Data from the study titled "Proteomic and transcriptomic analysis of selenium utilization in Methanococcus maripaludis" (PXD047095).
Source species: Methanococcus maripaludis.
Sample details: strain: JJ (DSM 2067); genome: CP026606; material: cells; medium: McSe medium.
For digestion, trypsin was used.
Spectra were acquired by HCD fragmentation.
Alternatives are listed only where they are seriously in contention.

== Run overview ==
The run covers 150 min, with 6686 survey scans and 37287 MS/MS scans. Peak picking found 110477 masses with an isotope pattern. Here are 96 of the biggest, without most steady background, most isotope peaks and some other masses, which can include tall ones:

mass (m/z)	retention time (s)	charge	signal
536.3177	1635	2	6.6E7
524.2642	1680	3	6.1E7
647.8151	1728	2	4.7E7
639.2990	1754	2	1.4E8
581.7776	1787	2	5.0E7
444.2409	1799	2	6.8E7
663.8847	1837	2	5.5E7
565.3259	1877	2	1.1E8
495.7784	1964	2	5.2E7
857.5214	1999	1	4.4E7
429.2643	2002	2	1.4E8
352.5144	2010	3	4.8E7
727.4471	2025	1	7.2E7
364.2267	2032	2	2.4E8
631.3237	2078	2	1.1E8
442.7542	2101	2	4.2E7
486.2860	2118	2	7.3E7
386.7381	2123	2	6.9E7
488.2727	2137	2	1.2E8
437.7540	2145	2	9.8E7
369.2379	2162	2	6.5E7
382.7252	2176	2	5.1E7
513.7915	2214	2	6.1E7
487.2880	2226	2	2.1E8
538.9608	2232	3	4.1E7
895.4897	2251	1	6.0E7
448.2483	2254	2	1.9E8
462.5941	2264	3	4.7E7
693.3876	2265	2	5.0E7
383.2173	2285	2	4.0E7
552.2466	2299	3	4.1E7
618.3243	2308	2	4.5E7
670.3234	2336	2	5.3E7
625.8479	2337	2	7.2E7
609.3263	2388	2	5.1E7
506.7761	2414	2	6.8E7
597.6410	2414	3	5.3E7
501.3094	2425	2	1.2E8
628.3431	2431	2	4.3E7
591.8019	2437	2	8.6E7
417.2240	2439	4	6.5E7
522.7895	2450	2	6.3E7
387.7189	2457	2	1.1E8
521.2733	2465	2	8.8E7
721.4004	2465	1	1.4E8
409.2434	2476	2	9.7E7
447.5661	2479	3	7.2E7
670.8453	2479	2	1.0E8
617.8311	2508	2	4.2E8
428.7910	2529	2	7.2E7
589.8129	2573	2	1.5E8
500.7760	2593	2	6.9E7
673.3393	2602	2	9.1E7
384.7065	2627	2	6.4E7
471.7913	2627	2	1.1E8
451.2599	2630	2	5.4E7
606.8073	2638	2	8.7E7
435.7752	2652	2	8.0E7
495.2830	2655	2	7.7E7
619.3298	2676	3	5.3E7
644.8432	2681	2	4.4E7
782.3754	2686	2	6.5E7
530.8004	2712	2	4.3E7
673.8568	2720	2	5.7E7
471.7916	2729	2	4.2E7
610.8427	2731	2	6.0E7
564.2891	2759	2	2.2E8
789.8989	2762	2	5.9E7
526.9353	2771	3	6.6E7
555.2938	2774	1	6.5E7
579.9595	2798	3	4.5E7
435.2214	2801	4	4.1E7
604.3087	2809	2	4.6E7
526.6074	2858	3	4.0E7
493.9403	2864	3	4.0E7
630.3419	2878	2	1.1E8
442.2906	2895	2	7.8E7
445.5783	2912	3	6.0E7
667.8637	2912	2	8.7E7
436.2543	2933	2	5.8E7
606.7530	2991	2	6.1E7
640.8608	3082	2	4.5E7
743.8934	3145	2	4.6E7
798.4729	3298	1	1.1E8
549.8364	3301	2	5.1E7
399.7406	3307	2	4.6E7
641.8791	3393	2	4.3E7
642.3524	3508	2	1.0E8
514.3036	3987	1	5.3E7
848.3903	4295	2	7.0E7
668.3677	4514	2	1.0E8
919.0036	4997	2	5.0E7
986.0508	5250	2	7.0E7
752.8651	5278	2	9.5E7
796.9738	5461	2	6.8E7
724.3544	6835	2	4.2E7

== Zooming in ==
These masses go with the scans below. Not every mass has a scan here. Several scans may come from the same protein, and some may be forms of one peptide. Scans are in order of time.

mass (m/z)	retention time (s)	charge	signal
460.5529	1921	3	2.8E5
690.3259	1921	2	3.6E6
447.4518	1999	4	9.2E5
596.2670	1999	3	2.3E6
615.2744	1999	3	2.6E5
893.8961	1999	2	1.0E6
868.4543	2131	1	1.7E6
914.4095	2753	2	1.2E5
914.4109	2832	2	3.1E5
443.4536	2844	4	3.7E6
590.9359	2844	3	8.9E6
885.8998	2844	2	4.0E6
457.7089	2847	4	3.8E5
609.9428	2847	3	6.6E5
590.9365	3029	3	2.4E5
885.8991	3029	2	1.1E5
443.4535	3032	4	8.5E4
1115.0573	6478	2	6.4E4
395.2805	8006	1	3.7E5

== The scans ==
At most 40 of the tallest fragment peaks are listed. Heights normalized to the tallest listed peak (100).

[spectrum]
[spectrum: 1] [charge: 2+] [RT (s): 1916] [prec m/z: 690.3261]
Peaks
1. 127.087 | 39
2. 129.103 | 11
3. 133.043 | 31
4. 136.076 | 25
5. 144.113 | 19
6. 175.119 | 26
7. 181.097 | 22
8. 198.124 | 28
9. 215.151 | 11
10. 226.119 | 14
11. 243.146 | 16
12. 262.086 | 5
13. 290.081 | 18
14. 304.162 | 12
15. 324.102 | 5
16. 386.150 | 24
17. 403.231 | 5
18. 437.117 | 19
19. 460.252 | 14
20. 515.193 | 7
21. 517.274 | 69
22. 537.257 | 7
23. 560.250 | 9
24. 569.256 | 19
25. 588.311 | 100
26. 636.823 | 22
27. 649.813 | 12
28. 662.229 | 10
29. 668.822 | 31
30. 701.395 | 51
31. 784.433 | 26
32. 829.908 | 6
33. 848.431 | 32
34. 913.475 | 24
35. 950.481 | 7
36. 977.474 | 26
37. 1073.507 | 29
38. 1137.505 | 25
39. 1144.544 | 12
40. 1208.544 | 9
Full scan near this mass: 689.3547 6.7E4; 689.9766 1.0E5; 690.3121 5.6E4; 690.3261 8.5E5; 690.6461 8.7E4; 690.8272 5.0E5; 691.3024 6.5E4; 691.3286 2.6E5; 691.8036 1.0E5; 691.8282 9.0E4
Top hit: K[+43.0058]AC[+57.0215]EM[+15.9949]IAGGVER (prob. 0.80); [+43.0058]-KAC[+57.0215]EM[+15.9949]IAGGVER (prob. 0.10)
Source protein: H(2)/formate:CoB-CoM heterodisulfide,ferredoxin reductase subunit A (hdrA, Q6LWL2)
Assigned peaks (top candidate): 588.31 (y6+), 517.27 (y5+), 701.40 (y7+), 848.43 (y8+), 133.04 (imm(C(cam))), 1073.51 (y10-CH4SO+), 977.47 (y9+), 784.43 (y8-CH4SO+), 175.12 (y1+), 1137.51 (y10+), 386.15 (b3-NH3+), 913.48 (y9-CH4SO+), 569.26 (y10++), 144.11 (a1+), 437.12 (int(C[+57.0215]EM[+15.9949])), 290.08 (int(C[+57.0215]E)), 243.15 (b2+), 226.12 (b2-NH3+), 460.25 (y4+), 304.16 (y2+), 1144.54 (y11-CH4SO+), 215.15 (a2+), 662.23 (b5-NH3+), 1208.54 (y11+), 560.25 (y10-H2O++), 537.26 (y10-CH4SO++), 515.19 (b4-NH3+), 262.09 (int(C[+57.0215]E-CO)), 403.23 (y3+)

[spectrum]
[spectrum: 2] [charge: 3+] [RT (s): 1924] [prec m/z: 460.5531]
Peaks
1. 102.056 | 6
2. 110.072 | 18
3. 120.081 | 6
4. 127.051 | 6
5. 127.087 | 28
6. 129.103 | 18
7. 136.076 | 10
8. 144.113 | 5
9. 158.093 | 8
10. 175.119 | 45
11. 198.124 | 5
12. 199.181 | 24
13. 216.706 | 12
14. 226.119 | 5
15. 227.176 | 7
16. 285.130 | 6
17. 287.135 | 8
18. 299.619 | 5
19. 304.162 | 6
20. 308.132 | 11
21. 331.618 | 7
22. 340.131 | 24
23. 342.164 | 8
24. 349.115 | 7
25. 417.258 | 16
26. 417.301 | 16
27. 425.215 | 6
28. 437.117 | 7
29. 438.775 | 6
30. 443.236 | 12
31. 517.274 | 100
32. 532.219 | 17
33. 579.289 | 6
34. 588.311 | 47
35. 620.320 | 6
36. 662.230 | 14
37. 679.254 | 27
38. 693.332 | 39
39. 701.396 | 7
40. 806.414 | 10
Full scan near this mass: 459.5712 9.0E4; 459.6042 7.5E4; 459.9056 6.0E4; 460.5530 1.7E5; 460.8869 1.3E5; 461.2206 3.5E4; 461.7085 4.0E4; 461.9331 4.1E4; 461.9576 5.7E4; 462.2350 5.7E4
Top hit: [+43.0058]-KAC[+57.0215]EM[+15.9949]IAGGVER (prob. 0.55); K[+43.0058]AC[+57.0215]EM[+15.9949]IAGGVER (prob. 0.25)
Source protein: H(2)/formate:CoB-CoM heterodisulfide,ferredoxin reductase subunit A (hdrA, Q6LWL2), if the peptide is right
Assigned peaks (top candidate): 517.27 (y5+), 588.31 (y6+), 175.12 (y1+), 679.25 (b5+), 340.13 (b5++), 532.22 (b4+), 662.23 (b5-NH3+), 158.09 (y1-NH3+), 287.14 (y2-NH3+), 437.12 (int(C[+57.0215]EM[+15.9949])), 701.40 (y7+), 331.62 (b5-NH3++), 304.16 (y2+), 102.06 (imm(E)), 226.12 (b2-NH3+), 144.11 (a1+)

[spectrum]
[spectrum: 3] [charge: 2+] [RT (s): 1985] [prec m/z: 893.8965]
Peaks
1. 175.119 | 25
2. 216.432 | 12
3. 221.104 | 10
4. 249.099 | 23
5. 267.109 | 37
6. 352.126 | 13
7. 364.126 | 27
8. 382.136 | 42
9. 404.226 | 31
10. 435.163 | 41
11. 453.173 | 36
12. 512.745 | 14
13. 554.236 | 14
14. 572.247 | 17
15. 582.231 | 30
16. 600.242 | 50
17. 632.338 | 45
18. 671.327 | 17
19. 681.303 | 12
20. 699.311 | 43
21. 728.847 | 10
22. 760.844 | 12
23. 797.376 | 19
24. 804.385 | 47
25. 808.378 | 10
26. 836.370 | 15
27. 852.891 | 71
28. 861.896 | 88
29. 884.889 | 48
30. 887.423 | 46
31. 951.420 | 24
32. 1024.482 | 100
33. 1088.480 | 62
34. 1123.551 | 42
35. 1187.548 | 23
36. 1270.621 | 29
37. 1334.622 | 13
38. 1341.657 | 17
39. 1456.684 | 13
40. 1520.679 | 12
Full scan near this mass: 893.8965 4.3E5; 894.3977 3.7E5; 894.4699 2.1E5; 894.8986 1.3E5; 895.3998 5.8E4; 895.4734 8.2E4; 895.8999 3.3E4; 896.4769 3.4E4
Top hit: EHDAFVHM[+15.9949]GDVEGATR (prob. 0.99)
Source protein: H(2)/formate:CoB-CoM heterodisulfide,ferredoxin reductase subunit A (hdrA, Q6LWL2)
Assigned peaks: 1024.48 (y10-CH4SO+), 861.90 (parent-CH4SO++), 1088.48 (y10+), 600.24 (b5+), 884.89 (parent-H2O++), 804.39 (y8+), 887.42 (y9-CH4SO+), 632.34 (y6+), 699.31 (b6+), 382.14 (b3+), 1123.55 (y11-CH4SO+), 435.16 (b4-H2O+), 267.11 (b2+), 453.17 (b4+), 404.23 (y4+), 582.23 (b5-H2O+), 1270.62 (y12-CH4SO+), 364.13 (b3-H2O+), 175.12 (y1+), 951.42 (y9+), 1187.55 (y11+), 249.10 (b2-H2O+), 1341.66 (y13-CH4SO+), 572.25 (a5+), 836.37 (b7+), 1334.62 (y12+), 1456.68 (y14-CH4SO+), 760.84 (y14++), 1520.68 (y14+), 681.30 (b6-H2O+), 728.85 (y14-CH4SO++), 808.38 (a7+)

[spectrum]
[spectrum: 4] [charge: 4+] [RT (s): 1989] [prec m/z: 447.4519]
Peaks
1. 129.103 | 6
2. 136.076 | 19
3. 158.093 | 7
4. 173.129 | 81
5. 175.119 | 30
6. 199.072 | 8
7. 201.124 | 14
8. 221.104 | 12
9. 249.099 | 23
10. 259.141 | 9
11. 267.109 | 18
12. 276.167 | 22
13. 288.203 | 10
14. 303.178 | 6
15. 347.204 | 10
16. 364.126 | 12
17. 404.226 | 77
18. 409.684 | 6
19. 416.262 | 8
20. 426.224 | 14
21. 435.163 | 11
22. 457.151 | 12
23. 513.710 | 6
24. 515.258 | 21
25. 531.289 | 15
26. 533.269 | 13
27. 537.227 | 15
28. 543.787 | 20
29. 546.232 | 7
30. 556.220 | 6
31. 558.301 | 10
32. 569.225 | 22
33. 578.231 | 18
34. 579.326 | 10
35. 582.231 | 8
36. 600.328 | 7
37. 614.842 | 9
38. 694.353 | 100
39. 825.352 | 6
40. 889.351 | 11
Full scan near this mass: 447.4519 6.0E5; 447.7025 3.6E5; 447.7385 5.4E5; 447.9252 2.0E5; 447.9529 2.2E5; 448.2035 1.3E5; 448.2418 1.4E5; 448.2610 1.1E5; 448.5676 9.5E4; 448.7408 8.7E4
Same neutral mass as scan 3, in a different charge state and at about the same time. The peaks in common include that scan's b2+, y1+ and y4+.
Top hit: EHDAFVHM[+15.9949]GDVEGATR (prob. 0.90)
Source protein: H(2)/formate:CoB-CoM heterodisulfide,ferredoxin reductase subunit A (hdrA, Q6LWL2)
Assigned peaks: 404.23 (y4+), 175.12 (y1+), 249.10 (b2-H2O+), 276.17 (y2+), 569.23 (b10-H2O++), 515.26 (y5-H2O+), 578.23 (b10++), 267.11 (b2+), 533.27 (y5+), 457.15 (int(HM[+15.9949]GD)), 364.13 (b3-H2O+), 435.16 (b4-H2O+), 347.20 (y3+), 259.14 (y2-NH3+), 582.23 (b5-H2O+), 158.09 (y1-NH3+), 409.68 (b7-H2O++)

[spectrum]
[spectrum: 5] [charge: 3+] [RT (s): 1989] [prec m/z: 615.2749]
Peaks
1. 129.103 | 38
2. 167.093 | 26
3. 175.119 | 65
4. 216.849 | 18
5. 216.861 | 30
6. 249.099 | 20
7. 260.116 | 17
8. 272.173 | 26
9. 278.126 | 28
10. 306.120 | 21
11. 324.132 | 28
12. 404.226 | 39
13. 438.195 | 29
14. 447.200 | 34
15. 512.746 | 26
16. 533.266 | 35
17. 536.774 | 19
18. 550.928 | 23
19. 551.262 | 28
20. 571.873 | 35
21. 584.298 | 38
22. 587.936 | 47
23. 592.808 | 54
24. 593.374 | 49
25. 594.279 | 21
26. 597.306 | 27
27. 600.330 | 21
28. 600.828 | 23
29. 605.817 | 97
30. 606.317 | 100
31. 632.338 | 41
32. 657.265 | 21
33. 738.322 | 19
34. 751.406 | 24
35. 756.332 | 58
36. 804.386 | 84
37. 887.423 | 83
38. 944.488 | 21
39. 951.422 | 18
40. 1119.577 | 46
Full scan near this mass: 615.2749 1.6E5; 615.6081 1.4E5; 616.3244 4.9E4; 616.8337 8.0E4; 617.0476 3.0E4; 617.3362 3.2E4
Top hit: EH[+57.0215]DAFVHM[+15.9949]GDVEGATR (prob. 0.50); E[+57.0215]HDAFVHM[+15.9949]GDVEGATR (prob. 0.15); [+57.0215]-EHDAFVHM[+15.9949]GDVEGATR (prob. 0.05)
Source protein: H(2)/formate:CoB-CoM heterodisulfide,ferredoxin reductase subunit A (hdrA, Q6LWL2), if the peptide is right
Assigned peaks (top candidate): 804.39 (y8+), 887.42 (y9-CH4SO+), 175.12 (y1+), 756.33 (b6+), 632.34 (y6+), 404.23 (y4+), 533.27 (y5+), 447.20 (b7++), 438.20 (b7-H2O++), 324.13 (b2+), 594.28 (y11++), 657.27 (b5+), 306.12 (b2-H2O+), 738.32 (b6-H2O+), 951.42 (y9+)

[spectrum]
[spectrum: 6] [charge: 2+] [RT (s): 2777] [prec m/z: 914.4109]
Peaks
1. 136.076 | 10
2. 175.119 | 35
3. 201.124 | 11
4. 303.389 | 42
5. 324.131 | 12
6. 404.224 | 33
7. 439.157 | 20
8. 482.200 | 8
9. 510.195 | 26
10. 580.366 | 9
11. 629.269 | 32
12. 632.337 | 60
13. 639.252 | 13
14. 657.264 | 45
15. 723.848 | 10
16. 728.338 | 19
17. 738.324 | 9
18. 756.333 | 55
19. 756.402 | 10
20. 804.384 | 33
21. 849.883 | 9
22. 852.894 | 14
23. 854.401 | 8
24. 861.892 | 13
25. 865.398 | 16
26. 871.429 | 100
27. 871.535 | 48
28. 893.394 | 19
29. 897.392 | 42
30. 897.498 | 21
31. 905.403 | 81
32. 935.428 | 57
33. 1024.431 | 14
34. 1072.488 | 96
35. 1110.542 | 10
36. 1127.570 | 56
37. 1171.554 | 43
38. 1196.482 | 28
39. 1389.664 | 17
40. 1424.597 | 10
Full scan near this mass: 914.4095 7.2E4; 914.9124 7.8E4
Top hit: EH[+57.0215]DAFVHMGDVEGATR (prob. 0.45); [+57.0215]-EHDAFVHMGDVEGATR (prob. 0.20); E[+57.0215]HDAFVHMGDVEGATR (prob. 0.05)
Source protein: H(2)/formate:CoB-CoM heterodisulfide,ferredoxin reductase subunit A (hdrA, Q6LWL2), if the peptide is right
Assigned peaks (top candidate): 1072.49 (y10+), 905.40 (parent-H2O++), 632.34 (y6+), 935.43 (y9+), 756.33 (b6+), 657.26 (b5+), 1171.55 (y11+), 175.12 (y1+), 404.22 (y4+), 804.38 (y8+), 629.27 (a5+), 1196.48 (b10+), 510.20 (b4+), 439.16 (b3+), 728.34 (a6+), 893.39 (b7+), 1389.66 (y13+), 865.40 (a7+), 1024.43 (b8+), 639.25 (b5-H2O+), 324.13 (b2+), 1424.60 (b12+), 849.88 (y15++), 738.32 (b6-H2O+), 482.20 (a4+)

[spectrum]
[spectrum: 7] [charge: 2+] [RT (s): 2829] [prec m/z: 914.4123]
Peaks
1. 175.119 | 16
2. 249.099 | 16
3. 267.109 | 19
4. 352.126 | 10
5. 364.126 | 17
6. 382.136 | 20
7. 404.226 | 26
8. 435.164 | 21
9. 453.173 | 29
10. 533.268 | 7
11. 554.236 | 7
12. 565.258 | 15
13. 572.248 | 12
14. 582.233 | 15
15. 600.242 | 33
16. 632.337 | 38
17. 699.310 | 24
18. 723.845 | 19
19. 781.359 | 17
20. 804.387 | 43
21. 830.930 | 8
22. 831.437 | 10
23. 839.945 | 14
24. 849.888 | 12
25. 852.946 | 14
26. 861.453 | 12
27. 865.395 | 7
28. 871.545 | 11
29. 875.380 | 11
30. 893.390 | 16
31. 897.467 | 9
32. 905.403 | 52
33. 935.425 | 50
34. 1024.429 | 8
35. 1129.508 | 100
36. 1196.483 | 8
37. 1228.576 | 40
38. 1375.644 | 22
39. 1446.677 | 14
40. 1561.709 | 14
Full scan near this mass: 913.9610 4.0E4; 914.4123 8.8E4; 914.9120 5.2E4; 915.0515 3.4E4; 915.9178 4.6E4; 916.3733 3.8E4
Relative to scan 4, the neutral mass is about 41.03 Da heavier. Recurring here: scan 4's b2+, y1+, y4+ and y5+.
Top hit: EHDAFVH[+57.0215]MGDVEGATR (prob. 0.90)
Source protein: H(2)/formate:CoB-CoM heterodisulfide,ferredoxin reductase subunit A (hdrA, Q6LWL2)
Assigned peaks: 1129.51 (y10+), 905.40 (parent-H2O++), 935.43 (y9+), 804.39 (y8+), 1228.58 (y11+), 632.34 (y6+), 600.24 (b5+), 453.17 (b4+), 404.23 (y4+), 699.31 (b6+), 1375.64 (y12+), 435.16 (b4-H2O+), 382.14 (b3+), 723.85 (y13++), 267.11 (b2+), 781.36 (y14++), 364.13 (b3-H2O+), 249.10 (b2-H2O+), 175.12 (y1+), 893.39 (b7+), 565.26 (y10++), 582.23 (b5-H2O+), 1446.68 (y13+), 1561.71 (y14+), 849.89 (y15++), 572.25 (a5+), 875.38 (b7-H2O+), 1196.48 (b10+), 1024.43 (b8+), 533.27 (y5+), 865.40 (a7+)

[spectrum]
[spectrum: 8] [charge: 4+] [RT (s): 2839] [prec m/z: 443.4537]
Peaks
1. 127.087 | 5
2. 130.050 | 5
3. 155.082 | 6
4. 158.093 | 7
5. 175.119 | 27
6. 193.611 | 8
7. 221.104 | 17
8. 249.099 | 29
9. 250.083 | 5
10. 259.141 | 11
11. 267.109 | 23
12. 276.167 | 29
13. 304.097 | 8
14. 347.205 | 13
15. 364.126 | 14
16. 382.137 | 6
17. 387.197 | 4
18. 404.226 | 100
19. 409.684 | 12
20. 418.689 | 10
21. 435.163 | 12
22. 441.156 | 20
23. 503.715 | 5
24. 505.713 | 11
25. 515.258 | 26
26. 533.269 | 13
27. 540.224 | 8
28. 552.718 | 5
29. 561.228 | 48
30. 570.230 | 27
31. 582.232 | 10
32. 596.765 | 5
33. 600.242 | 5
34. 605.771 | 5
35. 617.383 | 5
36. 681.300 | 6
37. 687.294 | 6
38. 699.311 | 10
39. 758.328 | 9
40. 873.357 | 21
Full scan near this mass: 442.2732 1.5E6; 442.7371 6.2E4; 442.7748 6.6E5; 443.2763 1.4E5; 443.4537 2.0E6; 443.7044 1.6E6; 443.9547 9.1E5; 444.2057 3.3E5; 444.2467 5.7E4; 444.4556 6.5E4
Relative to scan 7, this peptide measures about 57.02 Da lighter. Shared peaks include that scan's b2+, b3+, b5+, b6+, y1+, y4+ and y5+.
Top hit: EHDAFVHMGDVEGATR (prob. 0.99)
Source protein: H(2)/formate:CoB-CoM heterodisulfide,ferredoxin reductase subunit A (hdrA, Q6LWL2)
Assigned peaks: 404.23 (y4+), 561.23 (b10-H2O++), 276.17 (y2+), 249.10 (b2-H2O+), 175.12 (y1+), 570.23 (b10++), 515.26 (y5-H2O+), 267.11 (b2+), 441.16 (int(HMGD)), 364.13 (b3-H2O+), 347.21 (y3+), 533.27 (y5+), 435.16 (b4-H2O+), 409.68 (b7-H2O++), 259.14 (y2-NH3+), 418.69 (b7++), 582.23 (b5-H2O+), 699.31 (b6+), 193.61 (y4-H2O++), 304.10 (int(MGD)), 158.09 (y1-NH3+), 382.14 (b3+), 681.30 (b6-H2O+), 503.72 (b9-H2O++), 600.24 (b5+), 387.20 (y4-NH3+)

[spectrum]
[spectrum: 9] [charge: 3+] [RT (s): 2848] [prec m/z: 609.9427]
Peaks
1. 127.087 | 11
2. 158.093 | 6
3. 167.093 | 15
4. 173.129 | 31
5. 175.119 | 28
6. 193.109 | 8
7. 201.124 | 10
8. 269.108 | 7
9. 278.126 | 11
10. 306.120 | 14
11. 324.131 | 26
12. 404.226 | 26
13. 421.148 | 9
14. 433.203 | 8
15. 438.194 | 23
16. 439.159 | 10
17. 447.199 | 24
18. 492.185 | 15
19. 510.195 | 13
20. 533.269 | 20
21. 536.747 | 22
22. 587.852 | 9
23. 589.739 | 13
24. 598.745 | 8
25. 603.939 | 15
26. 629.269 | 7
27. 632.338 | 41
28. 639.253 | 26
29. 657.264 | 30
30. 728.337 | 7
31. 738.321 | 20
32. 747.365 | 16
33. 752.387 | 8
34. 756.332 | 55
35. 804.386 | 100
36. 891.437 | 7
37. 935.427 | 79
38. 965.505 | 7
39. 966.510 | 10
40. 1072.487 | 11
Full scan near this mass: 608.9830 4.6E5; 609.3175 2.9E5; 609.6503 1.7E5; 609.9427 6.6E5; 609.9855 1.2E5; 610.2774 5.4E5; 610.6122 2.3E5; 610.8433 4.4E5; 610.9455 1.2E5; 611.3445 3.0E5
Top hit: [+57.0215]-EHDAFVHMGDVEGATR (prob. 0.40); EH[+57.0215]DAFVHMGDVEGATR (prob. 0.25); E[+57.0215]HDAFVHMGDVEGATR (prob. 0.10)
Source protein: H(2)/formate:CoB-CoM heterodisulfide,ferredoxin reductase subunit A (hdrA, Q6LWL2), if the peptide is right
Assigned peaks (top candidate): 804.39 (y8+), 935.43 (y9+), 756.33 (b6+), 632.34 (y6+), 657.26 (b5+), 175.12 (y1+), 404.23 (y4+), 639.25 (b5-H2O+), 324.13 (b2+), 447.20 (b7++), 438.19 (b7-H2O++), 536.75 (y10++), 738.32 (b6-H2O+), 533.27 (y5+), 747.37 (y7+), 492.19 (b4-H2O+), 603.94 (parent-H2O+++), 306.12 (b2-H2O+), 589.74 (b10-H2O++), 510.20 (b4+), 1072.49 (y10+), 439.16 (b3+), 421.15 (b3-H2O+), 598.75 (b10++), 728.34 (a6+), 629.27 (a5+), 269.11 (int(HM)), 158.09 (y1-NH3+)

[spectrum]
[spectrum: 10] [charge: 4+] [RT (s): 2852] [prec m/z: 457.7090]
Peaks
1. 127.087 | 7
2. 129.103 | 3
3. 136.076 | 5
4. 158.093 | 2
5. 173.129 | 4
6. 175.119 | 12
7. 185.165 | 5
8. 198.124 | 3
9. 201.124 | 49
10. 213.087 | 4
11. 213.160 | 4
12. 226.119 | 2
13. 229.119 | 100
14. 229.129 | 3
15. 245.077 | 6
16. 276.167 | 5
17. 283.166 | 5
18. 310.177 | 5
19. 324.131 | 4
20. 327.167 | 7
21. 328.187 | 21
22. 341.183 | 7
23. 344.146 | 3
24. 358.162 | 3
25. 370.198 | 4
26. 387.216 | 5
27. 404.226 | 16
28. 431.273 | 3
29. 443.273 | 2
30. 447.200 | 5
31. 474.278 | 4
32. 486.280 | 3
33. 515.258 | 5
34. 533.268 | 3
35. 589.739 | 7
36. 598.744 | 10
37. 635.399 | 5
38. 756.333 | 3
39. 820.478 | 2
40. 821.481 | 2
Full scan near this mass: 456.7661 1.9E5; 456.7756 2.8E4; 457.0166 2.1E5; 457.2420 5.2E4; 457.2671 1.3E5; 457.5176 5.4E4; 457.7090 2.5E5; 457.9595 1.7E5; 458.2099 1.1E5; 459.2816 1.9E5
Top hit: EH[+57.0215]DAFVHMGDVEGATR (prob. 0.35); [+57.0215]-EHDAFVHMGDVEGATR (prob. 0.25); E[+57.0215]HDAFVHMGDVEGATR (prob. 0.15)
Source protein: H(2)/formate:CoB-CoM heterodisulfide,ferredoxin reductase subunit A (hdrA, Q6LWL2), if the peptide is right
Assigned peaks (top candidate): 404.23 (y4+), 175.12 (y1+), 598.74 (b10++), 589.74 (b10-H2O++), 276.17 (y2+), 447.20 (b7++), 515.26 (y5-H2O+), 324.13 (b2+), 756.33 (b6+), 344.15 (int(DVE)), 533.27 (y5+), 158.09 (y1-NH3+)

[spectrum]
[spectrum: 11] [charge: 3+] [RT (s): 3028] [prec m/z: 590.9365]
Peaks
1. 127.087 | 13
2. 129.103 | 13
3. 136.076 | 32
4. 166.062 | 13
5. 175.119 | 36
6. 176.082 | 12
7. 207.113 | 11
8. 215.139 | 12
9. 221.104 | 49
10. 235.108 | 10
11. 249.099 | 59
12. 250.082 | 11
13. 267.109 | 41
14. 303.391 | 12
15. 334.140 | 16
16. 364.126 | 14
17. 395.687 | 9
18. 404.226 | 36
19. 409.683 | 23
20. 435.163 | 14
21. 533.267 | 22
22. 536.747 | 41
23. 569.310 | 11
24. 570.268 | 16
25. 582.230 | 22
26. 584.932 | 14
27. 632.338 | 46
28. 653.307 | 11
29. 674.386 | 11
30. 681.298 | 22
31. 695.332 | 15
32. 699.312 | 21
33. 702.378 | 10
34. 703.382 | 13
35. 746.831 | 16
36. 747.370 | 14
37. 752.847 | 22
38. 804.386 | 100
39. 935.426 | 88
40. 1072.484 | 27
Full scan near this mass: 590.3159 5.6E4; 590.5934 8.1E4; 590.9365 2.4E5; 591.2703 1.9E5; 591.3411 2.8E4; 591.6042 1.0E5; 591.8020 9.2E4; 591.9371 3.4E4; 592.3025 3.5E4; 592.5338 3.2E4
The same neutral mass as scan 8, in a different charge state, but 3 min later. The peaks in common include scan 8's b2+, b6+, y1+, y4+ and y5+.
Top hit: EHDAFVHMGDVEGATR (prob. 0.99)
Source protein: H(2)/formate:CoB-CoM heterodisulfide,ferredoxin reductase subunit A (hdrA, Q6LWL2)
Assigned peaks: 804.39 (y8+), 935.43 (y9+), 249.10 (b2-H2O+), 632.34 (y6+), 267.11 (b2+), 536.75 (y10++), 404.23 (y4+), 175.12 (y1+), 1072.48 (y10+), 409.68 (b7-H2O++), 582.23 (b5-H2O+), 533.27 (y5+), 752.85 (y14++), 681.30 (b6-H2O+), 699.31 (b6+), 334.14 (int(DAF)), 695.33 (y13++), 747.37 (y7+), 584.93 (parent-H2O+++), 435.16 (b4-H2O+), 364.13 (b3-H2O+)

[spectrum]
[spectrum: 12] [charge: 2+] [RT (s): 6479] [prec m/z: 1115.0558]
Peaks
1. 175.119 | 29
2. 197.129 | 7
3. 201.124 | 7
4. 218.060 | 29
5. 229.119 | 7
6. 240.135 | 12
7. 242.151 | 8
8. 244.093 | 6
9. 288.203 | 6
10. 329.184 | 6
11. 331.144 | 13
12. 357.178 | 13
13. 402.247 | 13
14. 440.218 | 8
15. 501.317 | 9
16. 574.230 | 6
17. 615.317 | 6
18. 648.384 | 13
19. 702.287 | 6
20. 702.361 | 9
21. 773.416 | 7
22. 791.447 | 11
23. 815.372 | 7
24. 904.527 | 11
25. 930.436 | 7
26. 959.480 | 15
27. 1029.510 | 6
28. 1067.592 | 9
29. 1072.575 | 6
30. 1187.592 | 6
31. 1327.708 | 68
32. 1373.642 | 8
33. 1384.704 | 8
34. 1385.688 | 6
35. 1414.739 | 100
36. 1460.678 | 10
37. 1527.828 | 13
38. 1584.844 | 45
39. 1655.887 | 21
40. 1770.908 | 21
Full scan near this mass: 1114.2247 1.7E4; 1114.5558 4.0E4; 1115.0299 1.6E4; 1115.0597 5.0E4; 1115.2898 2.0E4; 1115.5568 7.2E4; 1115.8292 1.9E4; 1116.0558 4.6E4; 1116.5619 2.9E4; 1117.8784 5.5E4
Top hit: GC[+57.0215]LQDAGISPYYLE[+14.0157]FVNIR (prob. 0.90)
Source protein: H(2)/formate:CoB-CoM heterodisulfide,ferredoxin reductase subunit A (hdrA, Q6LWL2)
Assigned peaks: 1414.74 (y11+), 1327.71 (y10+), 1584.84 (y13+), 218.06 (b2+), 175.12 (y1+), 1655.89 (y14+), 1770.91 (y15+), 648.38 (y5+), 1527.83 (y12+), 331.14 (b3+), 357.18 (int(LQD)), 402.25 (y3+), 791.45 (y6+), 904.53 (y7+), 1067.59 (y8+), 501.32 (y4+), 242.15 (int(LQ)), 440.22 (int(YYL)), 201.12 (int(IS)), 815.37 (b8+), 288.20 (y2+), 329.18 (int(AGIS)), 574.23 (b5+), 244.09 (int(QD)), 702.29 (b7+)

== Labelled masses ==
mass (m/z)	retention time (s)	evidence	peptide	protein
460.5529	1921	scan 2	[+43.0058]-KAC[+57.0215]EM[+15.9949]IAGGVER (uncertain)	hdrA, if the peptide is right
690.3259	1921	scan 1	K[+43.0058]AC[+57.0215]EM[+15.9949]IAGGVER (site uncertain)	hdrA
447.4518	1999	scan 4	EHDAFVHM[+15.9949]GDVEGATR	hdrA
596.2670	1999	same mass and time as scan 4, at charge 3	EHDAFVHM[+15.9949]GDVEGATR	hdrA
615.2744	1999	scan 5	EH[+57.0215]DAFVHM[+15.9949]GDVEGATR (only a guess)	hdrA, if the peptide is right
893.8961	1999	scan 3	EHDAFVHM[+15.9949]GDVEGATR	hdrA
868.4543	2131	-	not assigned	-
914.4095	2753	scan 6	EH[+57.0215]DAFVHMGDVEGATR (only a guess)	hdrA, if the peptide is right
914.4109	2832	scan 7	EHDAFVH[+57.0215]MGDVEGATR	hdrA
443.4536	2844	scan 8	EHDAFVHMGDVEGATR	hdrA
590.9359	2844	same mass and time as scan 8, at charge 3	EHDAFVHMGDVEGATR	hdrA
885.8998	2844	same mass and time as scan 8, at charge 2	EHDAFVHMGDVEGATR	hdrA
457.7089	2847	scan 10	EH[+57.0215]DAFVHMGDVEGATR (only a guess)	hdrA, if the peptide is right
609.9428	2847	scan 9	[+57.0215]-EHDAFVHMGDVEGATR (only a guess)	hdrA, if the peptide is right
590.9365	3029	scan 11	EHDAFVHMGDVEGATR	hdrA
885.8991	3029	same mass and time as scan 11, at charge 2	EHDAFVHMGDVEGATR	hdrA
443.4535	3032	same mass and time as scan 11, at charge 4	EHDAFVHMGDVEGATR	hdrA
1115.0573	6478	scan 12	GC[+57.0215]LQDAGISPYYLE[+14.0157]FVNIR	hdrA
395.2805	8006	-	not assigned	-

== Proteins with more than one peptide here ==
- Scans 1, 3, 4, 7, 8, 11 and 12: 3 peptides of H(2)/formate:CoB-CoM heterodisulfide,ferredoxin reductase subunit A (hdrA, Q6LWL2). These scans cover residues 82-128 of its 658 residues. Scans 2, 5, 6, 9 and 10 may belong here too.